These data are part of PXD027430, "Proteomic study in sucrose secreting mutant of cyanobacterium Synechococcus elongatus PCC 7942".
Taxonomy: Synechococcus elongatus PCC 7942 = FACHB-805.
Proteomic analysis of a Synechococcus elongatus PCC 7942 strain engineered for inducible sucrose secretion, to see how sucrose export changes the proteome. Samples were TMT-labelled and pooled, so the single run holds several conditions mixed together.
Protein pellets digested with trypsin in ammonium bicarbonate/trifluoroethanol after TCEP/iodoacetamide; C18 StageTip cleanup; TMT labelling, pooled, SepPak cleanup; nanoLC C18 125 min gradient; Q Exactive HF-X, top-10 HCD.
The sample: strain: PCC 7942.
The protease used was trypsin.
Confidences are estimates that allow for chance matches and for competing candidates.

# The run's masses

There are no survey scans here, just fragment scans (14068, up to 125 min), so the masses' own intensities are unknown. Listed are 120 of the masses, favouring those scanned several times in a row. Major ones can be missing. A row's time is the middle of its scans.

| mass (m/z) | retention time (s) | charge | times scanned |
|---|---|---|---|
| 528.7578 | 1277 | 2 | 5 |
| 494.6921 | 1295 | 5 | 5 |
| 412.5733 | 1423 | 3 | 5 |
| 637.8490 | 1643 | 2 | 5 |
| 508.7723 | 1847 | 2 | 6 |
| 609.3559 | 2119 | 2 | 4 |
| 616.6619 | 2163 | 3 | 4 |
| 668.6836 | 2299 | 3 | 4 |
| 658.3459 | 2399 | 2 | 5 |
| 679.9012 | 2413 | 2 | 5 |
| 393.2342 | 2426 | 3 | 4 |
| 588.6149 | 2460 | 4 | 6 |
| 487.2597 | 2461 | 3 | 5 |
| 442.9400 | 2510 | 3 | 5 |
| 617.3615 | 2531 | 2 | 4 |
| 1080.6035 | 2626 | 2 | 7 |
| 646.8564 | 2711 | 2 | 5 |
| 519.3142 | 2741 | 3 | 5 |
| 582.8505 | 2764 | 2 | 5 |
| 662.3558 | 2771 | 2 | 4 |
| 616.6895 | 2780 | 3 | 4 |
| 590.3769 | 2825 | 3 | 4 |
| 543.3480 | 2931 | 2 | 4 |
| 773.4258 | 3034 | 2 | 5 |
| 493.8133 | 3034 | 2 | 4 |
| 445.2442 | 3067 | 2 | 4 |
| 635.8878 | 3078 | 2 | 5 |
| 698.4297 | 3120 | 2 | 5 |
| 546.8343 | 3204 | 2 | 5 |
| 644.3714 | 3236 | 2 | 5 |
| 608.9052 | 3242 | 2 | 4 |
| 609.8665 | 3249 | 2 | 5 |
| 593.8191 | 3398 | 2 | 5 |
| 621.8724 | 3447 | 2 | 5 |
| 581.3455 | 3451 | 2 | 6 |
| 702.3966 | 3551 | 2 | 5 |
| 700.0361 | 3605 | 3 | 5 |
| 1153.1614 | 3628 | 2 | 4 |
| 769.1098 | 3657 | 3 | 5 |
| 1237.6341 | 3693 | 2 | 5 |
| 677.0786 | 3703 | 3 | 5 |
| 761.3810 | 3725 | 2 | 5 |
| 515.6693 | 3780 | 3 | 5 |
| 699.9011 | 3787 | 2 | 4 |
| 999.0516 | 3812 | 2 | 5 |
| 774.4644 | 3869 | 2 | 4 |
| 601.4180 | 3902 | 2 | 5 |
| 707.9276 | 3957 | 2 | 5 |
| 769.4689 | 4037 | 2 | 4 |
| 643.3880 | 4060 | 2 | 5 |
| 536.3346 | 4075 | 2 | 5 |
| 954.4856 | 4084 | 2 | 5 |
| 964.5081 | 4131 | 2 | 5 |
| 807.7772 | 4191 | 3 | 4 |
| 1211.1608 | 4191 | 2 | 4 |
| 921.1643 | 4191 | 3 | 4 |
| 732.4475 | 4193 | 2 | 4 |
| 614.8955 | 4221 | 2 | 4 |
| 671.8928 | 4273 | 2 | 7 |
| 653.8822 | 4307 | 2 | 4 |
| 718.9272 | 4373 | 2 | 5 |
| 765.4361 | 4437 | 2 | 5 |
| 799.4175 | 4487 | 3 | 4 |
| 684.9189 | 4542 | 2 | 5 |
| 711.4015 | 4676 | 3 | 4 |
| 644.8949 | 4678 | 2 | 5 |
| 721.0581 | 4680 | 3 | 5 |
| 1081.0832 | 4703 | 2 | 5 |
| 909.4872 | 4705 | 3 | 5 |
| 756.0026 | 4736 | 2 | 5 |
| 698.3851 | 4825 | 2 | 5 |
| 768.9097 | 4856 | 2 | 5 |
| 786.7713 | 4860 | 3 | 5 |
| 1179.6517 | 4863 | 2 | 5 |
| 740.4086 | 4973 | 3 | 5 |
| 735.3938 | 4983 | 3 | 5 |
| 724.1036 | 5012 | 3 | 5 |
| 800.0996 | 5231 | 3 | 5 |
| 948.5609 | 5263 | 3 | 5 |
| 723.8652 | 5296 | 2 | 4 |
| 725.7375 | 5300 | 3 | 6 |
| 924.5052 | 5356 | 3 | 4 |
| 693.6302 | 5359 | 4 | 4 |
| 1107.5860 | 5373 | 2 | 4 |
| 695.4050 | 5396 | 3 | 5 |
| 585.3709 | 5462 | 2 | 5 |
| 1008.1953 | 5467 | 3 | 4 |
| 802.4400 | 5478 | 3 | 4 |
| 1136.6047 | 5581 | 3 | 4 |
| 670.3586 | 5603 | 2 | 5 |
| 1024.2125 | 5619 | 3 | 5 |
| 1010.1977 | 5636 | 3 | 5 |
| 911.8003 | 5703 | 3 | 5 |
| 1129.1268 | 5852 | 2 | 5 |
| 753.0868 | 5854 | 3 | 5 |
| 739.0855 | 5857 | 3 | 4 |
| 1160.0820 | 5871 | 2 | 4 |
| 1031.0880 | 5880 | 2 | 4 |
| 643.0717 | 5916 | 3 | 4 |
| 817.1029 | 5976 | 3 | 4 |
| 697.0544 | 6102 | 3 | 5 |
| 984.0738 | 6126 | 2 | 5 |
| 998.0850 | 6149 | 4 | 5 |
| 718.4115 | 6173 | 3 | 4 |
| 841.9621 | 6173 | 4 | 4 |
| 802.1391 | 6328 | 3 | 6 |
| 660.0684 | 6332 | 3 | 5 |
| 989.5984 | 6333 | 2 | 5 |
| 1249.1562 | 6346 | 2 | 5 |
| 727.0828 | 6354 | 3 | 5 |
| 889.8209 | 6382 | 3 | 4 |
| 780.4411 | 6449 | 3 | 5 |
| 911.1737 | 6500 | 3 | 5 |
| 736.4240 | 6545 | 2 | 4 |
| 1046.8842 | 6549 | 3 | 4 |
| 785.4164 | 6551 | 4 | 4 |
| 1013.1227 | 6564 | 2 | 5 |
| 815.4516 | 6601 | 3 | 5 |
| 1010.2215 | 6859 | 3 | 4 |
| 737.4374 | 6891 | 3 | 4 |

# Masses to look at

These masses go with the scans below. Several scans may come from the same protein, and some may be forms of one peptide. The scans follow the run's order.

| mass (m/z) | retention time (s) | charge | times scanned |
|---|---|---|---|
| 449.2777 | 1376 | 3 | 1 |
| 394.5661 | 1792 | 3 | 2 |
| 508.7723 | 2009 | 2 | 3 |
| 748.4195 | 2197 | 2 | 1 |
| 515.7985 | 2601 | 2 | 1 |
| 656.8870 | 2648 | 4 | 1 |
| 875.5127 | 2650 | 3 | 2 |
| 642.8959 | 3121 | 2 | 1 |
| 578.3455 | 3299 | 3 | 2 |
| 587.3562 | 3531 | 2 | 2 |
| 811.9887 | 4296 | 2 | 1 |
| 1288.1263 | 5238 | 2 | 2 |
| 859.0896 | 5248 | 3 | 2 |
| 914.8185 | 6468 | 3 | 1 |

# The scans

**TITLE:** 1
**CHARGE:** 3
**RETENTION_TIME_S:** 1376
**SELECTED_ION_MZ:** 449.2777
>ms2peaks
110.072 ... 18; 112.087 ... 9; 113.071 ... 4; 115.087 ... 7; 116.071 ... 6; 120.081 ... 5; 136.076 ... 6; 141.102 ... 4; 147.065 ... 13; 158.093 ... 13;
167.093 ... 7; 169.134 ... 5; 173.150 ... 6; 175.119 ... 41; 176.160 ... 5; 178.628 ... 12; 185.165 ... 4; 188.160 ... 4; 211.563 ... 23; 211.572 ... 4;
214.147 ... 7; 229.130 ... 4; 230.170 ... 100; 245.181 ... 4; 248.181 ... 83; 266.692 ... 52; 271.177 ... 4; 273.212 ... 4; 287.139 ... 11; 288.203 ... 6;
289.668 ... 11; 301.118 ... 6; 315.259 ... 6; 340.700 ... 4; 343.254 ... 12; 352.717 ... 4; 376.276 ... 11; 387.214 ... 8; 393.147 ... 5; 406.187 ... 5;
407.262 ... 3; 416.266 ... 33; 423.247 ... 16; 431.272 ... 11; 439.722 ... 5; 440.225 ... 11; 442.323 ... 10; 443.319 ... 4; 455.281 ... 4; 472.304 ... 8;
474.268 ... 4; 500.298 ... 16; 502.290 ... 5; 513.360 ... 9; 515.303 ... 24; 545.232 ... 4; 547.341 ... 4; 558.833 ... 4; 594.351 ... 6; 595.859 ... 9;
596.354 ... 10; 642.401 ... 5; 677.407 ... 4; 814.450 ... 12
Ion assignments: 230.170: tag ion | 266.692: y2(2+) | 416.266: y5(2+) | 515.303: b3 | 343.254: b1 | 814.450: b6 | 376.276: y1 | 112.087: R-NH3 immonium | 315.259: a1 | 594.351: b4-H2O | 502.290: y7(2+) | 407.262: y5-H2O(2+)
Possible sequences:
1. [TMT6plex]-LGDPTTRK[TMT6plex], probability 90%
From: Photosystem II CP47 reaction center protein (psbB, P31094)

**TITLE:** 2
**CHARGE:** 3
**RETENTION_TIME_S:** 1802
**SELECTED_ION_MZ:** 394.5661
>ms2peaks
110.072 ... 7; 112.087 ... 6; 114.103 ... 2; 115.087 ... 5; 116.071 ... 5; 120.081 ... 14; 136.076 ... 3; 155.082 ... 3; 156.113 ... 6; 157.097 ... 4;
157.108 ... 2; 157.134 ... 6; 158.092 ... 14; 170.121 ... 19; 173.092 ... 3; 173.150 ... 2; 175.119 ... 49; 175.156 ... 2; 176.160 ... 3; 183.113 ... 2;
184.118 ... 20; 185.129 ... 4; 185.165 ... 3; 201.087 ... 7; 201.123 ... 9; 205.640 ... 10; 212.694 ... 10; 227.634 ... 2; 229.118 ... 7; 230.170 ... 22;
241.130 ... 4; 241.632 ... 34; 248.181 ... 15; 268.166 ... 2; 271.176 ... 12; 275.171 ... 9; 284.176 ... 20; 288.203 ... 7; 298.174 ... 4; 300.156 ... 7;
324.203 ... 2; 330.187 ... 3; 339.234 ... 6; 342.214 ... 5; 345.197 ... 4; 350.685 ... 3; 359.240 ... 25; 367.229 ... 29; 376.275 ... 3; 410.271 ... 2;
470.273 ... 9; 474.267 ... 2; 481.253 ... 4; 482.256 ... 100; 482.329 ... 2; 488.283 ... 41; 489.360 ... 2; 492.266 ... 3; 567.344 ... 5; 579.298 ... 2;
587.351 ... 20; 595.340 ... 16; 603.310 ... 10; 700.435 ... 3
Ion assignments: 482.256: b2 | 175.119: y1 | 488.283: y4 | 241.632: b2(2+) | 367.229: b1 | 359.240: y3 | 230.170: tag ion | 184.118: b1(2+) | 587.351: y5 | 595.340: b3 | 158.092: y1-NH3 | 271.176: y2-NH3 | 201.123: internal-DL-CO | 470.273: y4-H2O | 201.087: internal-EA | 229.118: internal-DL | 110.072: H immonium | 300.156: internal-VEA | 288.203: y2 | 157.134: internal-AI-CO | 339.234: a1 | 112.087: R-NH3 immonium | 342.214: y3-NH3 | 567.344: a3 | 298.174: b3(2+) | 185.129: internal-AI | 173.092: internal-EA-CO | 700.435: y6 | 157.108: y1-H2O
Possible sequences:
1. [TMT6plex]-HDLVEAIR, probability 99%
From: Response regulator receiver domain protein (CheY-like) (Synpcc7942_1110, Q31P79)

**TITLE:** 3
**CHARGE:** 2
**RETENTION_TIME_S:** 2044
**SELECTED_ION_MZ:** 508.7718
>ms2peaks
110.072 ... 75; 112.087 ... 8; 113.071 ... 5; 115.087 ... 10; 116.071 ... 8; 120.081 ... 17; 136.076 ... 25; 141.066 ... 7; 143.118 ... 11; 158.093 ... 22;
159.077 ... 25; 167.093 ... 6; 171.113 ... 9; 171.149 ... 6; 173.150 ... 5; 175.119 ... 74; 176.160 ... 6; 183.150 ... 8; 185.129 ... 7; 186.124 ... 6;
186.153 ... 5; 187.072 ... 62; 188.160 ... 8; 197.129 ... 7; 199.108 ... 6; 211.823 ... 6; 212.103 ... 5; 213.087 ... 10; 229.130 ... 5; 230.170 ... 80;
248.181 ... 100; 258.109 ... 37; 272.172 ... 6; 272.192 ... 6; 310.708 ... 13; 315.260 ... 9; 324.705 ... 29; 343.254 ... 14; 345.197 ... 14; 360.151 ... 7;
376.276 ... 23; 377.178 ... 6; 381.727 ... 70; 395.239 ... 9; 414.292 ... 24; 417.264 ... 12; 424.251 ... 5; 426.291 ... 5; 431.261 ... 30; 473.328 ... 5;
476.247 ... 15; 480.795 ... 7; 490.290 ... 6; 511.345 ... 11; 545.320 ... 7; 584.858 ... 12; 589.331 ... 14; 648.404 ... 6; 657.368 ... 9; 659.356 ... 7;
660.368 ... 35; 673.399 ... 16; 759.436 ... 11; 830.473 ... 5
Ion assignments: none
Possible sequences: not identified

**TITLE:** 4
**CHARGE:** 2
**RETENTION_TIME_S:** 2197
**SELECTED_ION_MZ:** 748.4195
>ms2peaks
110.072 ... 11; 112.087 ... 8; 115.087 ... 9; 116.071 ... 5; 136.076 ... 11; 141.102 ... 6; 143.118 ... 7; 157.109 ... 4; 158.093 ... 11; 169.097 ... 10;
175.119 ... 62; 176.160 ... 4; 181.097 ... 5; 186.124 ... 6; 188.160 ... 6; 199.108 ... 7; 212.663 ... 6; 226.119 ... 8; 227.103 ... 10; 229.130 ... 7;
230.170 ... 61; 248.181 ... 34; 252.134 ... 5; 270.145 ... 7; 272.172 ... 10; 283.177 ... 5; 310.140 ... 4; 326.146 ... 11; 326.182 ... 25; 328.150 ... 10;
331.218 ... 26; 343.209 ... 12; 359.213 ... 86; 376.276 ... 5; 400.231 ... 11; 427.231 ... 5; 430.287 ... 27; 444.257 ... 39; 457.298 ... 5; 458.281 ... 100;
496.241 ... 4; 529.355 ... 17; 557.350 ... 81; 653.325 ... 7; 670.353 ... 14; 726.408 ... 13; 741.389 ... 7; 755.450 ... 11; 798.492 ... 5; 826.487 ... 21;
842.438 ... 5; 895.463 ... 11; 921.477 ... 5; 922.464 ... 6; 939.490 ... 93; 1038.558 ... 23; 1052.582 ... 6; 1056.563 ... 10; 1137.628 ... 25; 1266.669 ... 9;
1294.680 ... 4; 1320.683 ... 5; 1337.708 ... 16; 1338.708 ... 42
Ion assignments: 458.281: b2 | 939.490: y9 | 359.213: b1 | 557.350: b3 | 175.119: y1 | 230.170: tag ion | 444.257: y4 | 430.287: a2 | 331.218: a1 | 326.182: y3-NH3 | 1137.628: y11 | 1038.558: y10 | 826.487: b6 | 529.355: a3 | 670.353: y6 | 343.209: y3 | 158.093: y1-NH3 | 755.450: b5 | 227.103: internal-PE | 328.150: internal-PET | 169.097: internal-AP | 112.087: R-NH3 immonium | 653.325: y6-NH3 | 199.108: internal-PT | 741.389: y7 | 229.130: y2-NH3 | 270.145: internal-PTA | 141.102: internal-AP-CO | 1052.582: b8 | 922.464: y9-NH3 | 252.134: internal-PTA-H2O | 427.231: y4-NH3 | 181.097: internal-PT-H2O | 798.492: a6 | 921.477: y9-H2O | 842.438: y8 | 496.241: internal-PTAPE | 310.140: internal-PET-H2O | 157.109: y1-H2O
Possible sequences:
1. [TMT6plex]-EVVPTAPETPAR, probability 99%
From: CHRD domain-containing protein (Synpcc7942_2003, Q31LN6)

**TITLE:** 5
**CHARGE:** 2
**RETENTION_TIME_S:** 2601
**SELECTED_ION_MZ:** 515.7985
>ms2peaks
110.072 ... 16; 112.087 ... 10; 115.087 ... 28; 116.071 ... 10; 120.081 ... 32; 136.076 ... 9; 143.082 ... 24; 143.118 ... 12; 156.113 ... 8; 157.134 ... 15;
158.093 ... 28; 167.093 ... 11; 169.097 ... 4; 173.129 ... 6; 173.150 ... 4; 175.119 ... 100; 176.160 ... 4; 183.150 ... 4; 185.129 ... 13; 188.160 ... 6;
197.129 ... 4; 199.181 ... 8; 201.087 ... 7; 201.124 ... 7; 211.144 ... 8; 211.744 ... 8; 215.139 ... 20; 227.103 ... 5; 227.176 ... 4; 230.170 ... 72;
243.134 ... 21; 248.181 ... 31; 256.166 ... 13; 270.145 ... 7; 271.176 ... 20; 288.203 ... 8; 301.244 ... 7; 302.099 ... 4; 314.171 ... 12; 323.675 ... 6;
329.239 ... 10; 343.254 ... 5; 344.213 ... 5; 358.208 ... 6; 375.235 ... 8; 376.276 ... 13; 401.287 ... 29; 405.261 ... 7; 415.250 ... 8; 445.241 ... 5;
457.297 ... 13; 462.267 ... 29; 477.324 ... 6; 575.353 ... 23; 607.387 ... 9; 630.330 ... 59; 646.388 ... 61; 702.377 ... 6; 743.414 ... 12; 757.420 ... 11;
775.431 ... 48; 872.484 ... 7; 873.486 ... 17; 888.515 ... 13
Ion assignments: none
Possible sequences: not identified

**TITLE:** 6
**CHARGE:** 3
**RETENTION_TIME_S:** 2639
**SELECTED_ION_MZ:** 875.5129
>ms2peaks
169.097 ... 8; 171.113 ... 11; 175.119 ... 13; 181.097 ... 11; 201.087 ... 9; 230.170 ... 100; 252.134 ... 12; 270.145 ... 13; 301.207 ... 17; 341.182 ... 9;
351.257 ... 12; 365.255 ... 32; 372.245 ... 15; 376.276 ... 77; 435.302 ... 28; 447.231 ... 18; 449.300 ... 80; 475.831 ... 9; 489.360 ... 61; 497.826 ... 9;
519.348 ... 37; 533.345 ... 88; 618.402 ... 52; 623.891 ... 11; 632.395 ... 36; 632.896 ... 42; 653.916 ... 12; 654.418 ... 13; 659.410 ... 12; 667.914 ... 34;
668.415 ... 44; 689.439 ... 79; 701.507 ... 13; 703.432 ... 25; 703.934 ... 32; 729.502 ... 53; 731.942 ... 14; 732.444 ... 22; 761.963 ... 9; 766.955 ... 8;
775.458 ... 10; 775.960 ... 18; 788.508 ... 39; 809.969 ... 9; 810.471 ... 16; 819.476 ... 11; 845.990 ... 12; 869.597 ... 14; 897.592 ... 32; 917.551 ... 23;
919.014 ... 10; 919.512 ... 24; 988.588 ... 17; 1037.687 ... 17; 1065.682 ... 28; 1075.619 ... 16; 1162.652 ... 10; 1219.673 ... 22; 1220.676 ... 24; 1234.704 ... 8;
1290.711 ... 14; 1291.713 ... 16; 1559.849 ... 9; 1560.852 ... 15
Ion assignments: 230.170: tag ion | 533.345: b7(2+) | 449.300: b5(2+) | 689.439: y4 | 376.276: y1 | 489.360: y2 | 729.502: b3 | 618.402: y3 | 668.415: b10(2+) iso1 | 632.896: b9(2+) iso1 | 788.508: y5 | 632.395: b9(2+) | 667.914: b10(2+) | 365.255: b3(2+) | 703.934: b11(2+) iso1 | 897.592: b5 | 1065.682: b7 | 703.432: b11(2+) | 1220.676: y10 iso1 | 917.551: y6 | 732.444: b12(2+) iso1 | 1219.673: y10 | 775.960: b13(2+) iso1 | 988.588: y7 | 1037.687: a7 | 301.207: b1 | 810.471: b14-H2O(2+) iso1 | 1291.713: y11 iso1 | 1075.619: y8 | 1560.852: y14 iso1 | 372.245: b2 | 731.942: b12(2+) | 869.597: a5 | 1290.711: y11 | 270.145: internal-APT | 701.507: a3 | 252.134: internal-APT-H2O | 171.113: internal-VA | 775.458: b13(2+) | 919.014: b16(2+) | 1162.652: y9 | 497.826: b6(2+) | 809.969: b14-H2O(2+) | 201.087: internal-AE | 341.182: internal-APTA | 1559.849: y14 | 169.097: internal-PA
Possible sequences:
1. [TMT6plex]-AAK[TMT6plex]PAPAPTAAGSSAEVAELK[TMT6plex], probability 99%
From: Response regulator receiver domain protein (CheY-like) (Synpcc7942_1110, Q31P79)

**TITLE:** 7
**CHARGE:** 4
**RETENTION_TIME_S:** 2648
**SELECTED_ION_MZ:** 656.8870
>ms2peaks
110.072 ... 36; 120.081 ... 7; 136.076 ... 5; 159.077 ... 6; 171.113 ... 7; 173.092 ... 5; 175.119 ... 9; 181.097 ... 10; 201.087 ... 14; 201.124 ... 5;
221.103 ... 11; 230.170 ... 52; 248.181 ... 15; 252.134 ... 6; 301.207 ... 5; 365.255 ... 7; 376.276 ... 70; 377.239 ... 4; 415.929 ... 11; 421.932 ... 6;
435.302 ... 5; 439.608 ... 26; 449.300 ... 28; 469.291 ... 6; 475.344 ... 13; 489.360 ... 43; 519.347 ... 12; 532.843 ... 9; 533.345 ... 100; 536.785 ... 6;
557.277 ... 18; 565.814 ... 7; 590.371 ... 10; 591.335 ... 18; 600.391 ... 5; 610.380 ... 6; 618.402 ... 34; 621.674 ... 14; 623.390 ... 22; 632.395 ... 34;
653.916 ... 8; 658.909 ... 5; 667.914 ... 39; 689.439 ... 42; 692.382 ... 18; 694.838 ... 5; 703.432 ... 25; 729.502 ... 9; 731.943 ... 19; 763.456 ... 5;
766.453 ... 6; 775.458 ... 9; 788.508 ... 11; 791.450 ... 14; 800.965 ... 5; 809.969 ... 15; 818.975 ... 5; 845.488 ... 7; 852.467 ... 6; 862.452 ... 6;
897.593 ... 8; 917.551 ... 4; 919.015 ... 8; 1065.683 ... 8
The same neutral mass as scan 6, at another charge and at about the same time. The peaks in common include that scan's b13(2+), b16(2+), y1, y2, y3, y4, y5 and y6.
Ion assignments: 533.345: b7(2+) | 376.276: y1 | 230.170: tag ion | 489.360: y2 | 689.439: y4 | 667.914: b10(2+) | 618.402: y3 | 632.395: b9(2+) | 449.300: b5(2+) | 703.432: b11(2+) | 623.390: b9-H2O(2+) | 731.943: b12(2+) | 809.969: b14-H2O(2+) | 201.087: internal-AE | 788.508: y5 | 729.502: b3 | 775.458: b13(2+) | 919.015: b16(2+) | 897.593: b5 | 1065.683: b7 | 171.113: internal-VA | 365.255: b3(2+) | 845.488: b15-H2O(2+) | 766.453: b13-H2O(2+) | 159.077: internal-SA | 600.391: y3-H2O | 173.092: internal-TA | 301.207: b1 | 658.909: b10-H2O(2+) | 818.975: b14(2+) | 917.551: y6
Possible sequences:
1. [TMT6plex]-AAK[TMT6plex]PAPAPTAAGSSAEVAELK[TMT6plex], probability 99%
From: Response regulator receiver domain protein (CheY-like) (Synpcc7942_1110, Q31P79)

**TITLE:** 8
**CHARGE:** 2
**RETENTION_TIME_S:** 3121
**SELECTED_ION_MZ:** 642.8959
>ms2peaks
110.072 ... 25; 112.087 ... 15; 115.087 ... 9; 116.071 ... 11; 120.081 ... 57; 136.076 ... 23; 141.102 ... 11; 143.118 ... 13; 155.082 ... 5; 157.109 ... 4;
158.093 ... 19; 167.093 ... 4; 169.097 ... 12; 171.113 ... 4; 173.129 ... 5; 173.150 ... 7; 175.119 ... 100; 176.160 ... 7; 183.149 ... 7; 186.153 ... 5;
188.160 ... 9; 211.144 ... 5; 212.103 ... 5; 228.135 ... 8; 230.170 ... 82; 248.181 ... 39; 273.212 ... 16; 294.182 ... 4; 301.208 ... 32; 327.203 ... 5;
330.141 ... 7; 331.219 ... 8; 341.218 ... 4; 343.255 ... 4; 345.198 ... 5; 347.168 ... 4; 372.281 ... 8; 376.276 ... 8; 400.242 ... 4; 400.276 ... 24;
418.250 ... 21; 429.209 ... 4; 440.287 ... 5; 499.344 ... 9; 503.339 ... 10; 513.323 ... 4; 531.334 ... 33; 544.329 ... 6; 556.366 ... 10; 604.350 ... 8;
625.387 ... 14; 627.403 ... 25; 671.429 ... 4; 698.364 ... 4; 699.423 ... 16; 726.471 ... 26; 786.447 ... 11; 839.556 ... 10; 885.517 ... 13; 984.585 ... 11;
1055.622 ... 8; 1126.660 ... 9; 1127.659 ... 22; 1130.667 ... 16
Ion assignments: 175.119: y1 | 230.170: tag ion | 301.208: b1 | 726.471: b6 | 627.403: b5 | 400.276: b2 | 158.093: y1-NH3 | 273.212: a1 | 112.087: R-NH3 immonium | 885.517: y9 | 984.585: y10 | 786.447: y8 | 839.556: b7 | 556.366: b4 | 499.344: b3 | 372.281: a2 | 228.135: internal-VGA | 330.141: y3-NH3 | 327.203: internal-VVGA | 157.109: y1-H2O | 429.209: y4-NH3 | 347.168: y3 | 341.218: internal-GAVL
Possible sequences:
1. [TMT6plex]-AVVGAVLVGDR, probability 99%
From: CHRD domain-containing protein (Synpcc7942_2003, Q31LN6)

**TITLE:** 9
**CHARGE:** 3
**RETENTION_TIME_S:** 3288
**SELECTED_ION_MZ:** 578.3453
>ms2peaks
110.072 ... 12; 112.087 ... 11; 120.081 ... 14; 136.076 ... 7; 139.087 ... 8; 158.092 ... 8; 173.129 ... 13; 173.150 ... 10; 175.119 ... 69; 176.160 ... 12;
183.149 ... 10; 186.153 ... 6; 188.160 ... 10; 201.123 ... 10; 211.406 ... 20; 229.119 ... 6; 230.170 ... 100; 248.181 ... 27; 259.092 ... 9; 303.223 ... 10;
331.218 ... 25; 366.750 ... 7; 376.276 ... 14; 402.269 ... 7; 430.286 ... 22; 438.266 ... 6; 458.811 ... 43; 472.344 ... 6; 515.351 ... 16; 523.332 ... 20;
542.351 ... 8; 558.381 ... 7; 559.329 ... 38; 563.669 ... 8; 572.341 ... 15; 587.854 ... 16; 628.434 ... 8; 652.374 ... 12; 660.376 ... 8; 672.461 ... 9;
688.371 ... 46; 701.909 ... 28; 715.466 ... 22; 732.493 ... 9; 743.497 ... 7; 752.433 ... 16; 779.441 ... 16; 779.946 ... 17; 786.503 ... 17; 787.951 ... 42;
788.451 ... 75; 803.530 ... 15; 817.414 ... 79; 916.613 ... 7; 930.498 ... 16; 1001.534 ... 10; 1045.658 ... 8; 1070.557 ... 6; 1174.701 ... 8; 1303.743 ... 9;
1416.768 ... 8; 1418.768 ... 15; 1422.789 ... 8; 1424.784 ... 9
Ion assignments: 230.170: tag ion | 817.414: b5 | 175.119: y1 | 688.371: b4 | 458.811: y6(2+) | 559.329: b3 | 701.909: y10(2+) | 331.218: b1 | 430.286: b2 | 715.466: y4-NH3 | 523.332: y7(2+) | 786.503: y5-NH3 | 515.351: y2-NH3 | 930.498: b6 | 587.854: y8(2+) | 572.341: precursor-H2O(3+) | 803.530: y5 | 173.129: internal-SL-CO | 652.374: y9(2+) | 112.087: R-NH3 immonium | 303.223: a1 | 201.123: internal-SL | 1001.534: b7 | 732.493: y4 | 1303.743: y9 | 259.092: internal-EE | 628.434: y3-NH3 | 660.376: a4 | 158.092: y1-NH3 | 1045.658: y7 | 1174.701: y8 | 402.269: y5(2+) | 366.750: y4(2+) | 916.613: y6 | 558.381: internal-SLK[TMT6plex] | 229.119: internal-VE | 1070.557: b8-H2O
Possible sequences:
1. [TMT6plex]-TVEEELASLK[TMT6plex]R, probability 99%
From: Response regulator receiver domain protein (CheY-like) (Synpcc7942_1110, Q31P79)

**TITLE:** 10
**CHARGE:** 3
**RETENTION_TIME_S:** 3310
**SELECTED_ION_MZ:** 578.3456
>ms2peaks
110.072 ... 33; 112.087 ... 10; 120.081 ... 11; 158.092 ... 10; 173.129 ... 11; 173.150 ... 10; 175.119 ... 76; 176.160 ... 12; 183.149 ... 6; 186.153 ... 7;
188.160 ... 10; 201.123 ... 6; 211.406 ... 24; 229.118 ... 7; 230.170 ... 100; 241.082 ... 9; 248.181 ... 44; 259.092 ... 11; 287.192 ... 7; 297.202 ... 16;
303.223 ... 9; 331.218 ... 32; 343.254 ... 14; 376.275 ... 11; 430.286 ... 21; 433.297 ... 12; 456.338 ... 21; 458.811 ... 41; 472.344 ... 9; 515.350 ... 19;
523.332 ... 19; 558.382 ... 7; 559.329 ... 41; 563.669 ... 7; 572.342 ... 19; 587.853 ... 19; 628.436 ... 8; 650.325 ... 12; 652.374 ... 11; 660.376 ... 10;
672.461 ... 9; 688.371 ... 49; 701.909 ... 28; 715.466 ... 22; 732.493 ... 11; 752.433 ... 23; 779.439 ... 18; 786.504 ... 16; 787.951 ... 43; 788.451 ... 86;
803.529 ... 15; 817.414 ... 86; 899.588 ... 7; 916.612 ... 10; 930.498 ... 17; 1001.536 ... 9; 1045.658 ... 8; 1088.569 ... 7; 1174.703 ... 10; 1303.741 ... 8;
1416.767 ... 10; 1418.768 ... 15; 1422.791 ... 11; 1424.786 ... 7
The same precursor as scan 9 and at about the same time. Recurring here: scan 9's y6(2+), y7, y7(2+), y8, y8(2+), y9, y9(2+) and y10(2+).
Ion assignments: 230.170: tag ion | 817.414: b5 | 175.119: y1 | 688.371: b4 | 559.329: b3 | 458.811: y6(2+) | 331.218: b1 | 701.909: y10(2+) | 715.466: y4-NH3 | 430.286: b2 | 515.350: y2-NH3 | 587.853: y8(2+) | 572.342: precursor-H2O(3+) | 523.332: y7(2+) | 930.498: b6 | 786.504: y5-NH3 | 803.529: y5 | 652.374: y9(2+) | 259.092: internal-EE | 732.493: y4 | 173.129: internal-SL-CO | 112.087: R-NH3 immonium | 158.092: y1-NH3 | 660.376: a4 | 1174.703: y8 | 916.612: y6 | 303.223: a1 | 1001.536: b7 | 241.082: internal-EE-H2O | 1045.658: y7 | 628.436: y3-NH3 | 1303.741: y9 | 899.588: y6-NH3 | 1088.569: b8 | 558.382: internal-SLK[TMT6plex] | 229.118: internal-VE | 201.123: internal-SL
Possible sequences:
1. [TMT6plex]-TVEEELASLK[TMT6plex]R, probability 99%
From: Response regulator receiver domain protein (CheY-like) (Synpcc7942_1110, Q31P79)

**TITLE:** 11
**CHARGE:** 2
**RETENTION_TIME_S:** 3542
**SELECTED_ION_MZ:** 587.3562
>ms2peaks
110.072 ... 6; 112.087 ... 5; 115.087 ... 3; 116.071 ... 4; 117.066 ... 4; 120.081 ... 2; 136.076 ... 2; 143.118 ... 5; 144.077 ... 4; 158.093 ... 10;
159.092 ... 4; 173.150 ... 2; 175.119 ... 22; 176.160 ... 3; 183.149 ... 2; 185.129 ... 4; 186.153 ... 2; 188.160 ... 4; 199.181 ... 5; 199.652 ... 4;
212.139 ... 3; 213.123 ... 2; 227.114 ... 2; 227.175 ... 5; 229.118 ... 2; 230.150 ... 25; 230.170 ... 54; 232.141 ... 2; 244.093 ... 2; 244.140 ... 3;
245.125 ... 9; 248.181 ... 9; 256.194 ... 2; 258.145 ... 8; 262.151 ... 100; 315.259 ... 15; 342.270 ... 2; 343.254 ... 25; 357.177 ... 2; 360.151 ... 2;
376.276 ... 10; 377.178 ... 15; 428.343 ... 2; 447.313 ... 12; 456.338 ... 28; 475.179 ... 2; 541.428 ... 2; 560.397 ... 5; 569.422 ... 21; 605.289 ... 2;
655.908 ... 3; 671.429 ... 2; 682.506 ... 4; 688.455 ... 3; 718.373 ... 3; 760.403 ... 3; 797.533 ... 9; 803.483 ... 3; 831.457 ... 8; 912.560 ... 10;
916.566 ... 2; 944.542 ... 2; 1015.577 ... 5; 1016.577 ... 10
Ion assignments: 262.151: y2 | 230.170: tag ion | 456.338: b2 | 343.254: b1 | 175.119: y1 | 569.422: b3 | 377.178: y3 | 315.259: a1 | 158.093: y1-NH3 | 912.560: b6 | 245.125: y2-NH3 | 797.533: b5 | 831.457: y7 | 227.175: internal-LI | 199.181: internal-LI-CO | 112.087: R-NH3 immonium | 682.506: b4 | 244.140: y2-H2O | 718.373: y6 | 428.343: a2 | 541.428: a3 | 229.118: internal-ID | 360.151: y3-NH3 | 605.289: y5 | 475.179: y4-NH3
Possible sequences:
1. [TMT6plex]-ILIIDDSR, probability 99%
From: Response regulator receiver domain protein (CheY-like) (Synpcc7942_1110, Q31P79)

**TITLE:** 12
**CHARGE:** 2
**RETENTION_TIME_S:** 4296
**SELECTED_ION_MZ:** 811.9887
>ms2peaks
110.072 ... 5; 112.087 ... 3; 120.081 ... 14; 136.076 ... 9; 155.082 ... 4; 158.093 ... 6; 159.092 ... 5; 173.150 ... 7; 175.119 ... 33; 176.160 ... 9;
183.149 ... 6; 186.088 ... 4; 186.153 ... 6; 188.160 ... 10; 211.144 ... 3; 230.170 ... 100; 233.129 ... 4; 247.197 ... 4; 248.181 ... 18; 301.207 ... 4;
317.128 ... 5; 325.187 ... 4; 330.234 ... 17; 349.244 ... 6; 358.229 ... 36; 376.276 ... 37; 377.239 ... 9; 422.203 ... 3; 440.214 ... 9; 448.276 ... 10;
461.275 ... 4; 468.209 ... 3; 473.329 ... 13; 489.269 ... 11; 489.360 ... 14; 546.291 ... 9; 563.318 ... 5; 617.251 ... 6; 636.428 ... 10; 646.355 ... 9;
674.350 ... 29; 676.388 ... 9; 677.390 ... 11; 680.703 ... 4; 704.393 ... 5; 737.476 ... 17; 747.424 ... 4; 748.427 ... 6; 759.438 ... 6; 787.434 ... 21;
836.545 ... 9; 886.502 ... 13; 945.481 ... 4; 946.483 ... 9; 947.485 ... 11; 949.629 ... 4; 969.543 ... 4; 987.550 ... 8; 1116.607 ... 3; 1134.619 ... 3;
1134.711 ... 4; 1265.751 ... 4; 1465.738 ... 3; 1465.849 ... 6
Ion assignments: 230.170: tag ion | 376.276: y1 | 358.229: b1 | 674.350: b4 | 787.434: b5 | 330.234: a1 | 737.476: y4 | 489.360: y2 | 120.081: F immonium | 886.502: b6 | 489.269: b2 | 636.428: y3 | 646.355: a4 | 836.545: y5 | 546.291: b3 | 987.550: b7 | 158.093: internal-GQ-CO | 759.438: a5 | 317.128: internal-MGQ | 949.629: y6 | 461.275: a2 | 1265.751: y9 | 1134.711: y8 | 969.543: b7-H2O | 186.088: internal-GQ | 1134.619: b8 | 1116.607: b8-H2O
Possible sequences:
1. [TMT6plex]-QMGQLVTFIK[TMT6plex], probability 99%
From: Response regulator receiver domain protein (CheY-like) (Synpcc7942_1110, Q31P79)

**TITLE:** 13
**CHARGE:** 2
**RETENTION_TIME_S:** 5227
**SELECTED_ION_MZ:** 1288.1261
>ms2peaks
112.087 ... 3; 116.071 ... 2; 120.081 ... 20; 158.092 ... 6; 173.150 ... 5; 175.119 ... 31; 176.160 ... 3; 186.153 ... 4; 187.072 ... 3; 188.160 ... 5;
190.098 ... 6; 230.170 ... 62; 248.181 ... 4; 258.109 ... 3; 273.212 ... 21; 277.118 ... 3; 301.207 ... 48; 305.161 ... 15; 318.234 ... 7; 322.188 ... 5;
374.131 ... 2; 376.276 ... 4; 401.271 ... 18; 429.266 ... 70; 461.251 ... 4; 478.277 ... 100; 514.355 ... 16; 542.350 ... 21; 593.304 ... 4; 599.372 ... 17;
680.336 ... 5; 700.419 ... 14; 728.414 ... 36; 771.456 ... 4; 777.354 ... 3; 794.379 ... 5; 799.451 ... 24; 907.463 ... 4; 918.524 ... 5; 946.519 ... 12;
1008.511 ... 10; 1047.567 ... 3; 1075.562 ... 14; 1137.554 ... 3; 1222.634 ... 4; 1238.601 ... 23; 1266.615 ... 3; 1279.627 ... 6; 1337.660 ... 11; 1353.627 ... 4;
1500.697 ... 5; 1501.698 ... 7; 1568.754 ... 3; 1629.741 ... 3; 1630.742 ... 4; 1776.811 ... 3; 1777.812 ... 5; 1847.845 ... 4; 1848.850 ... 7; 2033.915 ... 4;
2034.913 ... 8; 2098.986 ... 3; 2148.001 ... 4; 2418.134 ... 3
Ion assignments: 478.277: y4 | 429.266: b2 | 230.170: tag ion | 301.207: b1 | 728.414: b5 | 175.119: y1 | 799.451: b6 | 1238.601: y11 | 273.212: a1 | 542.350: b3 | 120.081: F immonium | 401.271: a2 | 599.372: b4 | 514.355: a3 | 305.161: y2-NH3 | 1075.562: b8 | 700.419: a5 | 946.519: b7 | 1337.660: b10 | 1008.511: y9 | 2034.913: y18 iso1 | 1848.850: y16 iso1 | 1501.698: y13 iso1 | 158.092: y1-NH3 | 1279.627: precursor-NH3(2+) | 322.188: y2 | 794.379: y7 | 1500.697: y13 | 918.524: a7 | 1777.812: y15 iso1 | 680.336: y6 | 1353.627: y12 | 1222.634: b9 | 1847.845: y16 | 907.463: y8 | 2033.915: y18 | 1630.742: y14 iso1 | 771.456: a6 | 461.251: y4-NH3 | 593.304: y5 | 258.109: internal-GEA | 112.087: R-NH3 immonium | 277.118: internal-FE | 1776.811: y15 | 187.072: internal-GE | 1629.741: y14 | 777.354: y7-NH3 | 1137.554: y10 | 1047.567: a8 | 374.131: internal-NSDG
Possible sequences:
1. [TMT6plex]-AQLGEAFEFDTETLNSDGVFR, probability 99%
From: Photosystem II CP47 reaction center protein (psbB, P31094)

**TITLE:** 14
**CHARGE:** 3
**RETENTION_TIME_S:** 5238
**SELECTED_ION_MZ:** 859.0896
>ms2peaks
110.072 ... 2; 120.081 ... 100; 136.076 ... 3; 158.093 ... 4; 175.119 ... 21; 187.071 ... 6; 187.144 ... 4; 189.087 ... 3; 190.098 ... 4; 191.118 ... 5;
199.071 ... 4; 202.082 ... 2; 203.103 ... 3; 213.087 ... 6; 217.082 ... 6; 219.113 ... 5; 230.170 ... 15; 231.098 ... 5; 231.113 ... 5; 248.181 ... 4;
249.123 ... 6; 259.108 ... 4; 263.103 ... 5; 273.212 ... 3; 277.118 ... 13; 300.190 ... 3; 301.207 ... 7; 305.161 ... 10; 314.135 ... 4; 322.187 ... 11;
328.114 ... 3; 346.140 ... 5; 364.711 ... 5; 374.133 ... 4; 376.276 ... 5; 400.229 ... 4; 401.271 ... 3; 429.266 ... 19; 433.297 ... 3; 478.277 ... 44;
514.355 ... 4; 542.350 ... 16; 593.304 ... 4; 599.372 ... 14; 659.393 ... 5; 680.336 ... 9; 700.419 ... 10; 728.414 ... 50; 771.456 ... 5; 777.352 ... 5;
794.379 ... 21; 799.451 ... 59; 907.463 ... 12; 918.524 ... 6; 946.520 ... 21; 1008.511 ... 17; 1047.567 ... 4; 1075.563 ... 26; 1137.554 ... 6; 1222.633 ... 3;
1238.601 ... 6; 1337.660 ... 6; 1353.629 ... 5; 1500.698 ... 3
Same neutral mass as scan 13, in a different charge state and at about the same time. The peaks in common include that scan's y6, y7, y8, y9, y10, y11, y12 and y13.
Ion assignments: 120.081: F immonium | 799.451: b6 | 728.414: b5 | 478.277: y4 | 1075.563: b8 | 794.379: y7 | 946.520: b7 | 175.119: y1 | 429.266: b2 | 1008.511: y9 | 542.350: b3 | 230.170: tag ion | 599.372: b4 | 277.118: internal-FE | 907.463: y8 | 322.187: y2 | 700.419: a5 | 305.161: y2-NH3 | 680.336: y6 | 301.207: b1 | 249.123: internal-FE-CO | 1137.554: y10 | 217.082: internal-DT | 213.087: internal-TE-H2O | 918.524: a7 | 1238.601: y11 | 1337.660: b10 | 187.071: internal-GE | 231.098: internal-TE | 771.456: a6 | 191.118: internal-AF-CO | 263.103: internal-FD | 777.352: y7-NH3 | 219.113: internal-AF | 1353.629: y12 | 259.108: internal-FE-H2O | 1047.567: a8 | 593.304: y5 | 374.133: internal-NSDG | 158.093: y1-NH3 | 514.355: a3 | 199.071: internal-DT-H2O | 1222.633: b9 | 189.087: internal-DT-CO | 203.103: internal-TE-CO | 273.212: a1 | 1500.698: y13 | 401.271: a2 | 202.082: internal-NS
Possible sequences:
1. [TMT6plex]-AQLGEAFEFDTETLNSDGVFR, probability 99%
From: Photosystem II CP47 reaction center protein (psbB, P31094)

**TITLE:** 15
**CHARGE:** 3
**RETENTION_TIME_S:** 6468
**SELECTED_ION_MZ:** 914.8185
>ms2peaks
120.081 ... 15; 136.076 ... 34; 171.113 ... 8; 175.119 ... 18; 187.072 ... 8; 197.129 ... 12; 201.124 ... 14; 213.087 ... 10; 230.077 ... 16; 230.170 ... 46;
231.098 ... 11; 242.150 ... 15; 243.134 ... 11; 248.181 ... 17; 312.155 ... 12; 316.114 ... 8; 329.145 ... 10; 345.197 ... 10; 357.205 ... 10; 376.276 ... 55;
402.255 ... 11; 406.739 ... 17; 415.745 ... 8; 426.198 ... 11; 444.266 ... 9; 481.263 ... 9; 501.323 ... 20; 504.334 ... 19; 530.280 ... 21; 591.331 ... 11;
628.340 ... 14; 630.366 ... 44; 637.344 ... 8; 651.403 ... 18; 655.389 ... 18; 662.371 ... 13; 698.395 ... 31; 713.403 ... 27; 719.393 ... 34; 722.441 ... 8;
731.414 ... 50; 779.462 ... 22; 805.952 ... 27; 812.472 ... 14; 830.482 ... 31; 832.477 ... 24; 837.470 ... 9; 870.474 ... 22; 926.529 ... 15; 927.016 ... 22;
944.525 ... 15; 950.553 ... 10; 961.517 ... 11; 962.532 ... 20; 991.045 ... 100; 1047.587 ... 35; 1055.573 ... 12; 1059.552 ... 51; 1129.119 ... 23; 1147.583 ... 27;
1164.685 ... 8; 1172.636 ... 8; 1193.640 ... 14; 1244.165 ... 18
Ion assignments: 376.276: y1 | 230.170: tag ion | 719.393: b5 | 1147.583: b9 | 832.477: b6 | 779.462: y5 | 504.334: y2 | 651.403: y3 | 242.150: internal-AGI | 926.529: y6 | 120.081: F immonium | 662.371: b4 | 1055.573: y7 | 961.517: b7 | 591.331: b3 | 345.197: b1 | 444.266: b2 | 316.114: internal-EAD | 722.441: y4
Possible sequences:
1. [TMT6plex]-DVFAGIEADLGEQIEFGAFQK[TMT6plex], probability 99%
From: Photosystem II CP47 reaction center protein (psbB, P31094)
Looks chimeric with: [TMT6plex]-ATVETVNDLTEYLGALEATEQTILRPQIQGR/4 at m/z 915.49, with 175.119: y1 | 402.255: b2 | 501.323: b3 | 630.366: b4 | 698.395: y6 | 731.414: b5 | 830.482: b6 | 944.525: b7 | 1059.552: b8 | 1172.636: b9

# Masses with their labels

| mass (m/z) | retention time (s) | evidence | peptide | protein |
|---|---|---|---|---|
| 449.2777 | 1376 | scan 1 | [TMT6plex]-LGDPTTRK[TMT6plex] | psbB |
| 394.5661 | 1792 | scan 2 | [TMT6plex]-HDLVEAIR | Response regulator receiver domain protein (CheY-like) (Q31P79) |
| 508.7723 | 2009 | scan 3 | unlabelled | - |
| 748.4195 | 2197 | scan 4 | [TMT6plex]-EVVPTAPETPAR | CHRD domain-containing protein (Q31LN6) |
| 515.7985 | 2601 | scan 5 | unlabelled | - |
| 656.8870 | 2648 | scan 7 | [TMT6plex]-AAK[TMT6plex]PAPAPTAAGSSAEVAELK[TMT6plex] | Response regulator receiver domain protein (CheY-like) (Q31P79) |
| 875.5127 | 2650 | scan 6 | [TMT6plex]-AAK[TMT6plex]PAPAPTAAGSSAEVAELK[TMT6plex] | Response regulator receiver domain protein (CheY-like) (Q31P79) |
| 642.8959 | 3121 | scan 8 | [TMT6plex]-AVVGAVLVGDR | CHRD domain-containing protein (Q31LN6) |
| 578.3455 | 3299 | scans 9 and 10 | [TMT6plex]-TVEEELASLK[TMT6plex]R | Response regulator receiver domain protein (CheY-like) (Q31P79) |
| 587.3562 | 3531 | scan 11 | [TMT6plex]-ILIIDDSR | Response regulator receiver domain protein (CheY-like) (Q31P79) |
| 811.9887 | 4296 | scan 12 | [TMT6plex]-QMGQLVTFIK[TMT6plex] | Response regulator receiver domain protein (CheY-like) (Q31P79) |
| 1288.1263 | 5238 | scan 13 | [TMT6plex]-AQLGEAFEFDTETLNSDGVFR | psbB |
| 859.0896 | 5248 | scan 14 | [TMT6plex]-AQLGEAFEFDTETLNSDGVFR | psbB |
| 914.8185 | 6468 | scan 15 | [TMT6plex]-DVFAGIEADLGEQIEFGAFQK[TMT6plex] | psbB |

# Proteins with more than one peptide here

- Scans 1, 13, 14 and 15: 3 peptides of Photosystem II CP47 reaction center protein (psbB, P31094). These scans cover residues 424-444 and 477-505 of its 508 residues.
- Scans 2, 6, 7, 9, 10, 11 and 12: 5 peptides of Response regulator receiver domain protein (CheY-like) (Synpcc7942_1110, Q31P79). These scans cover residues 37-44, 142-149, 159-179 and 184-204 of its 208 residues.
- Scans 4 and 8: 2 peptides of CHRD domain-containing protein (Synpcc7942_2003, Q31LN6). These scans cover residues 111-133 of its 237 residues.